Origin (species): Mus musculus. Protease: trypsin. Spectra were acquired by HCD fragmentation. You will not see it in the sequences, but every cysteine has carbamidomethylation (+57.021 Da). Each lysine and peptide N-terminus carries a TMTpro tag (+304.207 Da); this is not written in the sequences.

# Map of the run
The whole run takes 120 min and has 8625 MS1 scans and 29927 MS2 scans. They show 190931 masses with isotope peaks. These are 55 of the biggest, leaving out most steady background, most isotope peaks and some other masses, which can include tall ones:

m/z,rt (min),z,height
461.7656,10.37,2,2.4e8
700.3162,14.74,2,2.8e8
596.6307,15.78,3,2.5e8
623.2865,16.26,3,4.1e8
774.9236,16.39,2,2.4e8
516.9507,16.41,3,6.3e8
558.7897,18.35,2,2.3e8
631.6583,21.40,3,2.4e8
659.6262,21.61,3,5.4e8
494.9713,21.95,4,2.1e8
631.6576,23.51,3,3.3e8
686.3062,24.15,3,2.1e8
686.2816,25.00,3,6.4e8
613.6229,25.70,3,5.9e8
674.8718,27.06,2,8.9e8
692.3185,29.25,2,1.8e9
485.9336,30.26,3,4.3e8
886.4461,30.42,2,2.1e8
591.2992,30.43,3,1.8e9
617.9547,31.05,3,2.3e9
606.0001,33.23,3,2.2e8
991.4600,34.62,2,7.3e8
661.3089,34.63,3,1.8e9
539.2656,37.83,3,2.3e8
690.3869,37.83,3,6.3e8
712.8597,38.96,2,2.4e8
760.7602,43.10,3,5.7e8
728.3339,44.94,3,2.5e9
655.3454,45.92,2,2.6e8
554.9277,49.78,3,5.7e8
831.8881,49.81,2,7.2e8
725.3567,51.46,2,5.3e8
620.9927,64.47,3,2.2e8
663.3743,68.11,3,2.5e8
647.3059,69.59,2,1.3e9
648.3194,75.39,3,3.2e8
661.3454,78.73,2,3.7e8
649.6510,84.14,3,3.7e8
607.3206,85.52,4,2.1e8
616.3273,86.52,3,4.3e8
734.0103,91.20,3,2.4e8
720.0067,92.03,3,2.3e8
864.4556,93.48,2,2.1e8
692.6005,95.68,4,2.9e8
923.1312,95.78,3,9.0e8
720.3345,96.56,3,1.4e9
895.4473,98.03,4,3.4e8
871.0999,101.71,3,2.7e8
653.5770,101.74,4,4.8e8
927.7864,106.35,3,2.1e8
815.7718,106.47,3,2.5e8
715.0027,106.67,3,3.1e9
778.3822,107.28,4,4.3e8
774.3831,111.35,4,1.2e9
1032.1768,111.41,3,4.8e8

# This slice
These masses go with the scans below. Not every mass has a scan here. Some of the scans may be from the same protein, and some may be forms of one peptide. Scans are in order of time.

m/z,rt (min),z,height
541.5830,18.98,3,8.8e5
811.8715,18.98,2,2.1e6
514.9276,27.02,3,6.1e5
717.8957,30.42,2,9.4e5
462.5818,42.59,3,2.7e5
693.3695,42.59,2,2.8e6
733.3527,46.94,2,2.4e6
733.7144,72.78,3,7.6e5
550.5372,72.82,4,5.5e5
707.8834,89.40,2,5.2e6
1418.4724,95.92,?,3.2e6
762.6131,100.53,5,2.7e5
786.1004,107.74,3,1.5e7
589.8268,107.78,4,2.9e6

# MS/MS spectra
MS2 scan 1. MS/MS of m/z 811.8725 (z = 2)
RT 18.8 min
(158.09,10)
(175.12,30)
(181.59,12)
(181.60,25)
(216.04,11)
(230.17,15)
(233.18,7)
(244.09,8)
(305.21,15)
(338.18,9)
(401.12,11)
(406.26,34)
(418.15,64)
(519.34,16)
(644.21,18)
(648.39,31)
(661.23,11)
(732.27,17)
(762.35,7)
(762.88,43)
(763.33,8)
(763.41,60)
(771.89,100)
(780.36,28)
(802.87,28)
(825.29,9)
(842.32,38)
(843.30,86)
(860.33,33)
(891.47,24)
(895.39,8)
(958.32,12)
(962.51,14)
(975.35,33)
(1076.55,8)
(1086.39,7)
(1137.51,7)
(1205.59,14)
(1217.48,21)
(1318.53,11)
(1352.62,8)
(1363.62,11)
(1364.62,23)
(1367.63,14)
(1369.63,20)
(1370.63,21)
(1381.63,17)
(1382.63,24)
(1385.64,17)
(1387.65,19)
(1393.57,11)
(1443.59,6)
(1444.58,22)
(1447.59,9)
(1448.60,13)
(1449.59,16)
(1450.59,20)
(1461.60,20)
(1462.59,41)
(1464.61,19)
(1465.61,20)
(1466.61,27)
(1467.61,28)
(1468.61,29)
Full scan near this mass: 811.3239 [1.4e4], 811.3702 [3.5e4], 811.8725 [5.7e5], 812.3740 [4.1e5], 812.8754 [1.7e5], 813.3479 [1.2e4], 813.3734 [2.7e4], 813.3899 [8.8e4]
ID: TLEDQANEY[Phospho]R
Probability: 0.99
Protein: Myosin-6 (Myh6, Q02566)
Peak annotations:
- y1-NH3, 158.09
- y1, 175.12
- immonium Y(ph), 216.04
- DQ internal, 244.09
- whole tag, 305.21
- y2-NH3, 401.12
- b1, 406.26
- y2, 418.15
- b2, 519.34
- y4-NH3, 644.21
- b3, 648.39
- y4, 661.23
- y5, 732.27
- parent-H3PO4²⁺, 762.88
- b4, 763.41
- parent-H2O²⁺, 802.87
- y6-H2O, 842.32
- y6-NH3, 843.30
- y6, 860.33
- b5, 891.47
- y7-NH3, 958.32
- b6, 962.51
- y7, 975.35
- b7, 1076.55
- y8-H2O, 1086.39
- b8, 1205.59
- y9, 1217.48

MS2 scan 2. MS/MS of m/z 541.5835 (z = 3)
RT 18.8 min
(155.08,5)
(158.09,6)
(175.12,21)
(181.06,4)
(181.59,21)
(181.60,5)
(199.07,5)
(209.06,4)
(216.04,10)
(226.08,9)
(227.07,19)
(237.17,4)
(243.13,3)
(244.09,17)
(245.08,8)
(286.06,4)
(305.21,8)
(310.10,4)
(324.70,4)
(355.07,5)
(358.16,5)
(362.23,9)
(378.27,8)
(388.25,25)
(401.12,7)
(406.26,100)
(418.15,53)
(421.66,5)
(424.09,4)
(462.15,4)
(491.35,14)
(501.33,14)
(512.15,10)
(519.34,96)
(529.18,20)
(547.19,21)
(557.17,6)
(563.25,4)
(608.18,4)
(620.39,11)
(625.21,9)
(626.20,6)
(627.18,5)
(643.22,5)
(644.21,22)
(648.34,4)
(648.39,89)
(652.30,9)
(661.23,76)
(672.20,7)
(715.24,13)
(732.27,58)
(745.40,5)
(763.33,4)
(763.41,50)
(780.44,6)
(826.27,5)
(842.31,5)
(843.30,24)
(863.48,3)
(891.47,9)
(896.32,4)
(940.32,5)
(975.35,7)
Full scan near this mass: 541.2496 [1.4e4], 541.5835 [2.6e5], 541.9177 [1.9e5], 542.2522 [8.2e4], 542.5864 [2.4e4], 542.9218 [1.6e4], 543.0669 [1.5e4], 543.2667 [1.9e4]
Same neutral mass as scan 1, at another charge and at about the same time. Shared peaks include that scan's b3, b4, b5, y1, y2, y4, y5 and y7.
ID: TLEDQANEY[Phospho]R
Probability: 0.99
Protein: Myosin-6 (Myh6, Q02566)
Peak annotations:
- y1-NH3, 158.09
- y1, 175.12
- immonium Y(ph), 216.04
- ED-H2O internal, 227.07
- LE internal, 243.13
- DQ internal, 244.09
- ED internal, 245.08
- whole tag, 305.21
- LED internal, 358.16
- a1, 378.27
- y2-NH3, 401.12
- b1, 406.26
- y2, 418.15
- y6-H2O²⁺, 421.66
- a2, 491.35
- b2-H2O, 501.33
- b2, 519.34
- y3-H2O, 529.18
- y3, 547.19
- a3, 620.39
- y4-H2O, 643.22
- y4-NH3, 644.21
- b3, 648.39
- y4, 661.23
- y5-NH3, 715.24
- y5, 732.27
- b4-H2O, 745.40
- b4, 763.41
- y6-H2O, 842.31
- y6-NH3, 843.30
- a5, 863.48
- b5, 891.47
- y7, 975.35

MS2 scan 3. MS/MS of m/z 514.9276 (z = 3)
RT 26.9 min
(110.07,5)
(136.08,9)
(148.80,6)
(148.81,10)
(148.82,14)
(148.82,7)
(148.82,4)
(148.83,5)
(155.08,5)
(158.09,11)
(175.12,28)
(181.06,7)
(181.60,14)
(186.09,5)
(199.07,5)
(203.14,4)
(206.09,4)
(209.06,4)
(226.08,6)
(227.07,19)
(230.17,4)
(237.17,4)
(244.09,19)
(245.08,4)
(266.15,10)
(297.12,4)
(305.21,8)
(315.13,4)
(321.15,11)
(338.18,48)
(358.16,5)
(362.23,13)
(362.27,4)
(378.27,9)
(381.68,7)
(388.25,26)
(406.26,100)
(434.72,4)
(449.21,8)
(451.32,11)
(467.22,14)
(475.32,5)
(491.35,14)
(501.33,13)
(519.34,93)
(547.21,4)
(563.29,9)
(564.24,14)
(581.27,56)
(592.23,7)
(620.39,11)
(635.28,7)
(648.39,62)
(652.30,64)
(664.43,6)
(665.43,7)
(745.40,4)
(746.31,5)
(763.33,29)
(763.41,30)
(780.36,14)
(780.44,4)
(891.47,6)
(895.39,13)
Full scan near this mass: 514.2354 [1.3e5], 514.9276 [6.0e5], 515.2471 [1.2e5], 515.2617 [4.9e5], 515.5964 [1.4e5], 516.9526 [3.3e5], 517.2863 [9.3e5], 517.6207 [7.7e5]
Against scan 2, the neutral mass is about 79.97 Da lighter. Shared peaks include that scan's b1, b2, b3, b4, b5 and y1. Shifted by that mass: scan 2's y2 to 338.18, y3 to 467.22, y4 to 581.27, y5 to 652.30, y7 to 895.39.
ID: TLEDQANEYR
Probability: 0.99
Protein: Myosin-6 (Myh6, Q02566)
Peak annotations:
- immonium Y, 136.08
- y1-NH3, 158.09
- y1, 175.12
- AN internal, 186.09
- ED-H2O internal, 227.07
- DQ internal, 244.09
- ED internal, 245.08
- whole tag, 305.21
- DQA internal, 315.13
- y2-NH3, 321.15
- y2, 338.18
- LED internal, 358.16
- a1, 378.27
- y6-H2O²⁺, 381.68
- b1, 406.26
- y3-H2O, 449.21
- y3, 467.22
- a2, 491.35
- b2-H2O, 501.33
- b2, 519.34
- y4-NH3, 564.24
- y4, 581.27
- a3, 620.39
- y5-NH3, 635.28
- b3, 648.39
- y5, 652.30
- b4-H2O, 745.40
- y6-NH3, 763.33
- b4, 763.41
- y6, 780.36
- b5, 891.47
- y7, 895.39

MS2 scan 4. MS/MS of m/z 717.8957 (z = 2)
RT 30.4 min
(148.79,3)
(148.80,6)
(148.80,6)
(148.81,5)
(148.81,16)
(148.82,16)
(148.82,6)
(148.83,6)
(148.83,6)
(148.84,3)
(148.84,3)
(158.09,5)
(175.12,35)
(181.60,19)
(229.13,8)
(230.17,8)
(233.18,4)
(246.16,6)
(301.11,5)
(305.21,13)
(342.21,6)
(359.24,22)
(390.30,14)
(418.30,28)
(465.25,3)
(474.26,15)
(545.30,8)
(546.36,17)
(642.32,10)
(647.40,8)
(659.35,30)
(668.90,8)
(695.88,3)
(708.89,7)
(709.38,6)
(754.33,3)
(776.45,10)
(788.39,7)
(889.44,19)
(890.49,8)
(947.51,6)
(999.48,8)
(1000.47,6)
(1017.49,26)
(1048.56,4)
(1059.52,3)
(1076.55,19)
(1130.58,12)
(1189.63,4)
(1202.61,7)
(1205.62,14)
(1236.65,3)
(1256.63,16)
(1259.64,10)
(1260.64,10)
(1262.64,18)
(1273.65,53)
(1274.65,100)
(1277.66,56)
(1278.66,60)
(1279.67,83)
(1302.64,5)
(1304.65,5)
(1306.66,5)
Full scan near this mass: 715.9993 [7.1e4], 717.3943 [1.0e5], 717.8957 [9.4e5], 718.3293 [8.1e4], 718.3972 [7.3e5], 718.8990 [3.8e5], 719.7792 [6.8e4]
ID: LQTENGELAR
Probability: 0.99
Protein: Myosin-6 (Myh6, Q02566)
Peak annotations:
- y1-NH3, 158.09
- y1, 175.12
- y2-NH3, 229.13
- y2, 246.16
- ENG internal, 301.11
- whole tag, 305.21
- y3-NH3, 342.21
- y3, 359.24
- a1, 390.30
- b1, 418.30
- y5, 545.30
- b2, 546.36
- y6-NH3, 642.32
- b3, 647.40
- y6, 659.35
- parent-H2O²⁺, 708.89
- parent-NH3²⁺, 709.38
- b4, 776.45
- y7, 788.39
- y8, 889.44
- b5, 890.49
- b6, 947.51
- y9-H2O, 999.48
- y9-NH3, 1000.47
- y9, 1017.49
- a7, 1048.56
- b7-NH3, 1059.52
- b7, 1076.55
- b8, 1189.63

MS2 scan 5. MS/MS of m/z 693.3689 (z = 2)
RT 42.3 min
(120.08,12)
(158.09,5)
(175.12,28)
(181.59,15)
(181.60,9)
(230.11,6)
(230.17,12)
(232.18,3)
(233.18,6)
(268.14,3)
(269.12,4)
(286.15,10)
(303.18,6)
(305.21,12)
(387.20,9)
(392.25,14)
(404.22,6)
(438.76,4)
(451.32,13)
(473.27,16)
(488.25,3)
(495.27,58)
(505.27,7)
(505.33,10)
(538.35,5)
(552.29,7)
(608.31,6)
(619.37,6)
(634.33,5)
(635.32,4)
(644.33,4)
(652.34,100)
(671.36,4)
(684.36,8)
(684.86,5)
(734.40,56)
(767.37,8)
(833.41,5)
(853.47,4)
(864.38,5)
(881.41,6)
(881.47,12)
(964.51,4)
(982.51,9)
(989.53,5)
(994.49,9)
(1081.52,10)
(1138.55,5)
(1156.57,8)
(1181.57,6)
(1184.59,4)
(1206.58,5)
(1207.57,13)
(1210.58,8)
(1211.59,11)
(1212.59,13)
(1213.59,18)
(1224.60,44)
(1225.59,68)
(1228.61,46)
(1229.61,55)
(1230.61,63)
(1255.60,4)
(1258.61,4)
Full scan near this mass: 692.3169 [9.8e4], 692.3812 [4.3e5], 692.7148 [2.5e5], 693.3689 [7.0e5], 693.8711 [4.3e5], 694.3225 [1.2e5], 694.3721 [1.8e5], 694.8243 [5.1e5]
ID: SLNDFTTQR
Probability: 0.99
Protein: Myosin-6 (Myh6, Q02566)
Peak annotations:
- immonium F, 120.08
- y1-NH3, 158.09
- y1, 175.12
- y2-NH3, 286.15
- y2, 303.18
- whole tag, 305.21
- y3-NH3, 387.20
- b1, 392.25
- y3, 404.22
- y4-NH3, 488.25
- y4, 505.27
- b2, 505.33
- b3, 619.37
- y5-H2O, 634.33
- y5-NH3, 635.32
- y5, 652.34
- parent-H2O²⁺, 684.36
- parent-NH3²⁺, 684.86
- b4, 734.40
- y6, 767.37
- a5, 853.47
- y7-NH3, 864.38
- y7, 881.41
- b5, 881.47
- b6-H2O, 964.51
- b6, 982.51
- y8, 994.49

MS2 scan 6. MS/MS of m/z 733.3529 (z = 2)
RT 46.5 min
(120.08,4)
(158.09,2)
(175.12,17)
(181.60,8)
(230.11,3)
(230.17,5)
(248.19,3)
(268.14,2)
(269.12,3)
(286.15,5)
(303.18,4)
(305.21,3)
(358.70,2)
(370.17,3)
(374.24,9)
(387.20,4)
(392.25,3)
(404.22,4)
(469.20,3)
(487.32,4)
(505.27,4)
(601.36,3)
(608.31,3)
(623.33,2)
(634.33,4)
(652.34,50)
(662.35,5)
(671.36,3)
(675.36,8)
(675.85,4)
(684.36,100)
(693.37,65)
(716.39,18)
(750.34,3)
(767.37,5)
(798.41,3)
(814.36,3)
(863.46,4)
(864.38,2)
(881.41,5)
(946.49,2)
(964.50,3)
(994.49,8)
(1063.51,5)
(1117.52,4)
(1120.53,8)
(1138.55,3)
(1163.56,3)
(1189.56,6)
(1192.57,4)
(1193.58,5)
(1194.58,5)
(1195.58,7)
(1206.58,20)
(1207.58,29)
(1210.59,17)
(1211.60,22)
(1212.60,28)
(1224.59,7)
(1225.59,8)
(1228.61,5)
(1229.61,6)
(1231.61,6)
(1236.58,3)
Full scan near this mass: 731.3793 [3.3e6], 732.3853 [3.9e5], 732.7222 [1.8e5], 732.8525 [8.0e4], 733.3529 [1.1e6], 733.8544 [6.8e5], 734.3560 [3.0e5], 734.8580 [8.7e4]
Compared with scan 5, this peptide measures about 79.97 Da heavier. Shared peaks include scan 5's y1, y2, y3, y4, y5, y6, y7 and y8. Shifted by that mass: that scan's b4 to 814.36.
ID: S[Phospho]LNDFTTQR
Probability: 0.99
Protein: Myosin-6 (Myh6, Q02566)
Peak annotations:
- immonium F, 120.08
- y1-NH3, 158.09
- y1, 175.12
- TQ internal, 230.11
- y2-NH3, 286.15
- y2, 303.18
- whole tag, 305.21
- y3-NH3, 387.20
- y3, 404.22
- b2-H3PO4, 487.32
- y4, 505.27
- b3-H3PO4, 601.36
- y5-H2O, 634.33
- y5, 652.34
- parent-H3PO4²⁺, 684.36
- b4-H3PO4, 716.39
- y6-NH3, 750.34
- y6, 767.37
- b4, 814.36
- b5-H3PO4, 863.46
- y7-NH3, 864.38
- y7, 881.41
- b6-H3PO4, 964.50
- y8, 994.49

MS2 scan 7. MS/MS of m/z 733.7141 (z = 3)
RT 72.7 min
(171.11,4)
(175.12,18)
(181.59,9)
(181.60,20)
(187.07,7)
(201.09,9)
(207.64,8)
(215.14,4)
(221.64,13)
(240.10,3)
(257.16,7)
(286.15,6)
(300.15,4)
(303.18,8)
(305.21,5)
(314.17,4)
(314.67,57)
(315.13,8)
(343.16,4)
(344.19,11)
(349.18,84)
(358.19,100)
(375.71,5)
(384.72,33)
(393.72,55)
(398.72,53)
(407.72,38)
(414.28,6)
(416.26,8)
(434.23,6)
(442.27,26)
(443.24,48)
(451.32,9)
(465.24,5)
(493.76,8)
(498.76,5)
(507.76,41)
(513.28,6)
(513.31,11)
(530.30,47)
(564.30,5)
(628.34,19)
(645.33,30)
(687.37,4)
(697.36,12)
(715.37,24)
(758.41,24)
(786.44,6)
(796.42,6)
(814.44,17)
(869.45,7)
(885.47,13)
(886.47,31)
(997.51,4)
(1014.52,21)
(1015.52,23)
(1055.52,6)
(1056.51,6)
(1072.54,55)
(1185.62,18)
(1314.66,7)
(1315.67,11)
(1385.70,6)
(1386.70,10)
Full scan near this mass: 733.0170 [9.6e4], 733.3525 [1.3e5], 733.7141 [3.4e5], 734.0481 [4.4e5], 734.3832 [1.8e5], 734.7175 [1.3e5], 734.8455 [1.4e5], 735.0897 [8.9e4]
ID: HADSVAELGEQIDNLQR
Probability: 0.99
Protein: Myosin-6 (Myh6, Q02566) (or a close relative)
Peak annotations:
- VA internal, 171.11
- y1, 175.12
- AD internal, 187.07
- AE internal, 201.09
- b1²⁺, 221.64
- b2²⁺, 257.16
- y2-NH3, 286.15
- VAE internal, 300.15
- y2, 303.18
- whole tag, 305.21
- AEL internal, 314.17
- b3²⁺, 314.67
- GEQ internal, 315.13
- IDN internal, 343.16
- b4-H2O²⁺, 349.18
- b4²⁺, 358.19
- b5-H2O²⁺, 398.72
- b5²⁺, 407.72
- a1, 414.28
- y3, 416.26
- b6-H2O²⁺, 434.23
- b1, 442.27
- b6²⁺, 443.24
- b7-H2O²⁺, 498.76
- b7²⁺, 507.76
- y4-NH3, 513.28
- b2, 513.31
- y4, 530.30
- b8²⁺, 564.30
- b3, 628.34
- y5, 645.33
- a4, 687.37
- b4-H2O, 697.36
- b4, 715.37
- y6, 758.41
- a5, 786.44
- b5-H2O, 796.42
- b5, 814.44
- y7-NH3, 869.45
- b6, 885.47
- y7, 886.47
- y8-H2O, 997.51
- b7, 1014.52
- y8, 1015.52
- y9-NH3, 1055.52
- y9-NH3 M+1, 1056.51
- y9, 1072.54
- y10, 1185.62
- y11, 1314.66
- y11 M+1, 1315.67
- y12, 1385.70

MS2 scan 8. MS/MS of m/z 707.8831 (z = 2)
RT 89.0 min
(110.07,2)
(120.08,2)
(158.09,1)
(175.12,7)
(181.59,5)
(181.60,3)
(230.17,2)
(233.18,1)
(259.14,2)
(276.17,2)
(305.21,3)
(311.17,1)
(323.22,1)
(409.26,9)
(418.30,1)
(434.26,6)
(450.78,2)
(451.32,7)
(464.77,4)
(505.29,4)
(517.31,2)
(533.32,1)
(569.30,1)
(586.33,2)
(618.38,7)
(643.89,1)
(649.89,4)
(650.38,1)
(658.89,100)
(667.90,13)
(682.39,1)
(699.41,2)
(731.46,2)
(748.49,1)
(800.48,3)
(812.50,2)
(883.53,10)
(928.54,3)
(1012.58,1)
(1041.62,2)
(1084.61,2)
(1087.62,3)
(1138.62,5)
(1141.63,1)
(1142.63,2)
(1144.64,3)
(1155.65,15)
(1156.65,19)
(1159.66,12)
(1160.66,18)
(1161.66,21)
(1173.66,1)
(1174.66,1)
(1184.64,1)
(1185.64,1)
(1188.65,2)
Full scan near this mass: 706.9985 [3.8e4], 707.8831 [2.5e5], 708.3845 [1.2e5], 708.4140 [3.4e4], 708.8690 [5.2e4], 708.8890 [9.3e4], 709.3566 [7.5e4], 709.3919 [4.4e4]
ID: EALIS[Phospho]QLTR
Probability: 0.99
Protein: Myosin-6 (Myh6, Q02566) (or a close relative)
Peak annotations:
- y1-NH3, 158.09
- y1, 175.12
- y2-NH3, 259.14
- y2, 276.17
- whole tag, 305.21
- b1, 434.26
- b2, 505.29
- y4, 517.31
- y5-H3PO4, 586.33
- b3, 618.38
- parent-H3PO4²⁺, 658.89
- y6-H3PO4, 699.41
- b4, 731.46
- b5-H3PO4, 800.48
- y7-H3PO4, 812.50
- y8-H3PO4, 883.53
- b6-H3PO4, 928.54
- b7-H3PO4, 1041.62

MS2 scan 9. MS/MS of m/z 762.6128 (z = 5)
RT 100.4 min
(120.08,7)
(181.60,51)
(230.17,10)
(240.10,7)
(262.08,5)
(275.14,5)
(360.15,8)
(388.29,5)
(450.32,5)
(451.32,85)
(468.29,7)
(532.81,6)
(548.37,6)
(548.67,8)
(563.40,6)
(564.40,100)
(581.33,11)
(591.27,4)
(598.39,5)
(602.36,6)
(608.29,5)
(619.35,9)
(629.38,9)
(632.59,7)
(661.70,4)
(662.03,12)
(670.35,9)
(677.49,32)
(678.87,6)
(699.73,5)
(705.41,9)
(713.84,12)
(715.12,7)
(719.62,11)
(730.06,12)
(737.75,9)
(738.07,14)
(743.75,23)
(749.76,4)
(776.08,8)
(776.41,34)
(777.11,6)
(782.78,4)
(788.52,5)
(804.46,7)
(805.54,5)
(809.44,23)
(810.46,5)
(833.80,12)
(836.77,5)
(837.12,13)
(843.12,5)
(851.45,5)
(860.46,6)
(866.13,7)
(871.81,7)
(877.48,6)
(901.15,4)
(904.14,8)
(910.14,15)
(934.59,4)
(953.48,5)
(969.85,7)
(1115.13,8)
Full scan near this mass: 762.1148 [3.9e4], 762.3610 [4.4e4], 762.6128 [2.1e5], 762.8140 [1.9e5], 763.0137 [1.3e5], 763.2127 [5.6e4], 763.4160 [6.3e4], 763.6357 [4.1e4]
ID: EKS[Phospho]EFKLELDDVTSNM[Oxidation]EQIIK
Probability: 0.98
Protein: Myosin-6 (Myh6, Q02566) (or a close relative)
Peak annotations:
- immonium F, 120.08
- NM[Oxidation] internal, 262.08
- y1, 451.32
- b3-H3PO4²⁺, 468.29
- b4-H3PO4²⁺, 532.81
- y2, 564.40
- b6³⁺, 581.33
- b8³⁺, 662.03
- y3, 677.49
- b9³⁺, 699.73
- b10³⁺, 738.07
- b11³⁺, 776.41
- y4-NH3, 788.52
- y4, 805.54
- b12³⁺, 809.44
- b13³⁺, 843.12
- b15³⁺, 910.14
- y5, 934.59
- b11-H3PO4²⁺, 1115.13

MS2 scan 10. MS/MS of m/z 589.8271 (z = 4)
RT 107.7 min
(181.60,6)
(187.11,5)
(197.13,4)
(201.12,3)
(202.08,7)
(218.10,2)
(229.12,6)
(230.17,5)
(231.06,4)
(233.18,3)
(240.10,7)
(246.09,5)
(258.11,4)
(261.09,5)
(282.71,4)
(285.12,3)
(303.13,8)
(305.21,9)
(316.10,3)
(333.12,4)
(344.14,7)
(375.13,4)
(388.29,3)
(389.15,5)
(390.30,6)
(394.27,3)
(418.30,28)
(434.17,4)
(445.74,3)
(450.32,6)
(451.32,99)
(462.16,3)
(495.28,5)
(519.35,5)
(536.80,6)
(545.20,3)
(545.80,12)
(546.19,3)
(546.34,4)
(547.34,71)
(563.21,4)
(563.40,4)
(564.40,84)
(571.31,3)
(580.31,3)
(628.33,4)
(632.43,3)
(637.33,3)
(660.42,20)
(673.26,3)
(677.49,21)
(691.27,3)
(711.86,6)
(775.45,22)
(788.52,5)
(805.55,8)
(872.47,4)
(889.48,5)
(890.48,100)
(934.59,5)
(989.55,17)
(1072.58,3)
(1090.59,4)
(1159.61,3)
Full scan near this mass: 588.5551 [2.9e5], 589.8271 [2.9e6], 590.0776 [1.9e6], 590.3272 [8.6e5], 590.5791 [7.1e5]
Compared with scan 9, the neutral mass is about 1452.75 Da lighter. Recurring here: scan 9's y1, y2, y3, y4 and y5.
ID: LELDDVTSNMEQIIK
Probability: 0.99
Protein: Myosin-6 (Myh6, Q02566) (or a close relative)
Peak annotations:
- VT internal, 201.12
- SN internal, 202.08
- NM-CO internal, 218.10
- LD internal, 229.12
- DD internal, 231.06
- EQ-H2O internal, 240.10
- NM internal, 246.09
- EQ internal, 258.11
- ME internal, 261.09
- y2²⁺, 282.71
- TSN-H2O internal, 285.12
- TSN internal, 303.13
- whole tag, 305.21
- SNM internal, 333.12
- LDD internal, 344.14
- NME internal, 375.13
- MEQ internal, 389.15
- a1, 390.30
- b1, 418.30
- TSNM internal, 434.17
- y1, 451.32
- SNME internal, 462.16
- a2, 519.35
- b2, 547.34
- y2, 564.40
- a3, 632.43
- b3, 660.42
- y3, 677.49
- b4, 775.45
- y4-NH3, 788.52
- y4, 805.55
- b5-H2O, 872.47
- b5, 890.48
- y5, 934.59
- b6, 989.55
- b7-H2O, 1072.58
- b7, 1090.59
- b8-H2O, 1159.61

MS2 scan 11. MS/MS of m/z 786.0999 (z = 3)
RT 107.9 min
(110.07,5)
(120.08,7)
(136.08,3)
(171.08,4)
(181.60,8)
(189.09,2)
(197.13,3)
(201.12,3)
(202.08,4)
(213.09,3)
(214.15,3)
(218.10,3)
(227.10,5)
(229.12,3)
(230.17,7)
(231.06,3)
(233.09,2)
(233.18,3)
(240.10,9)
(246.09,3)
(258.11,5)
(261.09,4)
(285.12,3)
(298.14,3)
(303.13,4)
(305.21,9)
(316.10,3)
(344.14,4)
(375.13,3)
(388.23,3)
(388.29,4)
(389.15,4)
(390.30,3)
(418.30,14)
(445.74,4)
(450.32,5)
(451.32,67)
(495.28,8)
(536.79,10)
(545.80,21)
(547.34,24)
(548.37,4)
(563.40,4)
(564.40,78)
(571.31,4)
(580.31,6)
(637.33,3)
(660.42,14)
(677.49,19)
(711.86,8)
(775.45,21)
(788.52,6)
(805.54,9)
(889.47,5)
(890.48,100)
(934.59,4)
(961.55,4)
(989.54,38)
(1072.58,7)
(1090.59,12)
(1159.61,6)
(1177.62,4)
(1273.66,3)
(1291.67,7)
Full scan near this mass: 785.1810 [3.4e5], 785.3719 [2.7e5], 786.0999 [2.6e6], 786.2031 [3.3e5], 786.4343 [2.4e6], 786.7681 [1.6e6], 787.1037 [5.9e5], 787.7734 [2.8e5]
Same neutral mass as scan 10, at another charge and at about the same time. The peaks in common include that scan's b5, b6, b7, y1, y2, y3, y4 and y5.
ID: LELDDVTSNMEQIIK
Probability: 0.99
Protein: Myosin-6 (Myh6, Q02566) (or a close relative)
Peak annotations:
- TS-H2O internal, 171.08
- TS internal, 189.09
- VT internal, 201.12
- SN internal, 202.08
- NM-CO internal, 218.10
- LD internal, 229.12
- DD internal, 231.06
- ME-CO internal, 233.09
- EQ-H2O internal, 240.10
- NM internal, 246.09
- EQ internal, 258.11
- ME internal, 261.09
- TSN-H2O internal, 285.12
- TSN internal, 303.13
- whole tag, 305.21
- LDD internal, 344.14
- NME internal, 375.13
- MEQ internal, 389.15
- a1, 390.30
- b1, 418.30
- y1, 451.32
- b2, 547.34
- y2, 564.40
- b3, 660.42
- y3, 677.49
- b4, 775.45
- y4-NH3, 788.52
- y4, 805.54
- b5, 890.48
- y5, 934.59
- a6, 961.55
- b6, 989.54
- b7-H2O, 1072.58
- b7, 1090.59
- b8-H2O, 1159.61
- b8, 1177.62
- b9-H2O, 1273.66
- b9, 1291.67

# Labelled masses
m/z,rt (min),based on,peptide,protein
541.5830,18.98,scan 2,TLEDQANEY[Phospho]R,Myh6
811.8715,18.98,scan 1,TLEDQANEY[Phospho]R,Myh6
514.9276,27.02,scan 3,TLEDQANEYR,Myh6
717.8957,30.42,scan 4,LQTENGELAR,Myh6
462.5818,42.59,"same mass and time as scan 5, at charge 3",SLNDFTTQR,Myh6
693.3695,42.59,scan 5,SLNDFTTQR,Myh6
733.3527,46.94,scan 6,S[Phospho]LNDFTTQR,Myh6
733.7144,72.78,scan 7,HADSVAELGEQIDNLQR,Myh6 (or a close relative)
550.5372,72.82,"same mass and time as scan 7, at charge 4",HADSVAELGEQIDNLQR,Myh6 (or a close relative)
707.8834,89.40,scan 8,EALIS[Phospho]QLTR,Myh6 (or a close relative)
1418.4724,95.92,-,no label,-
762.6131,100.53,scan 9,EKS[Phospho]EFKLELDDVTSNM[Oxidation]EQIIK,Myh6 (or a close relative)
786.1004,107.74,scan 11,LELDDVTSNMEQIIK,Myh6 (or a close relative)
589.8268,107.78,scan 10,LELDDVTSNMEQIIK,Myh6 (or a close relative)

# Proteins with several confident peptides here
- Scans 1, 2, 3, 4, 5, 6, 7, 8, 9, 10 and 11: 7 peptides of Myosin-6 (Myh6, Q02566). These scans cover residues 1198-1214, 1222-1242, 1253-1262, 1271-1279, 1282-1291 and 1297-1305 of its 1938 residues. 4 of the peptides could also come from a close relative.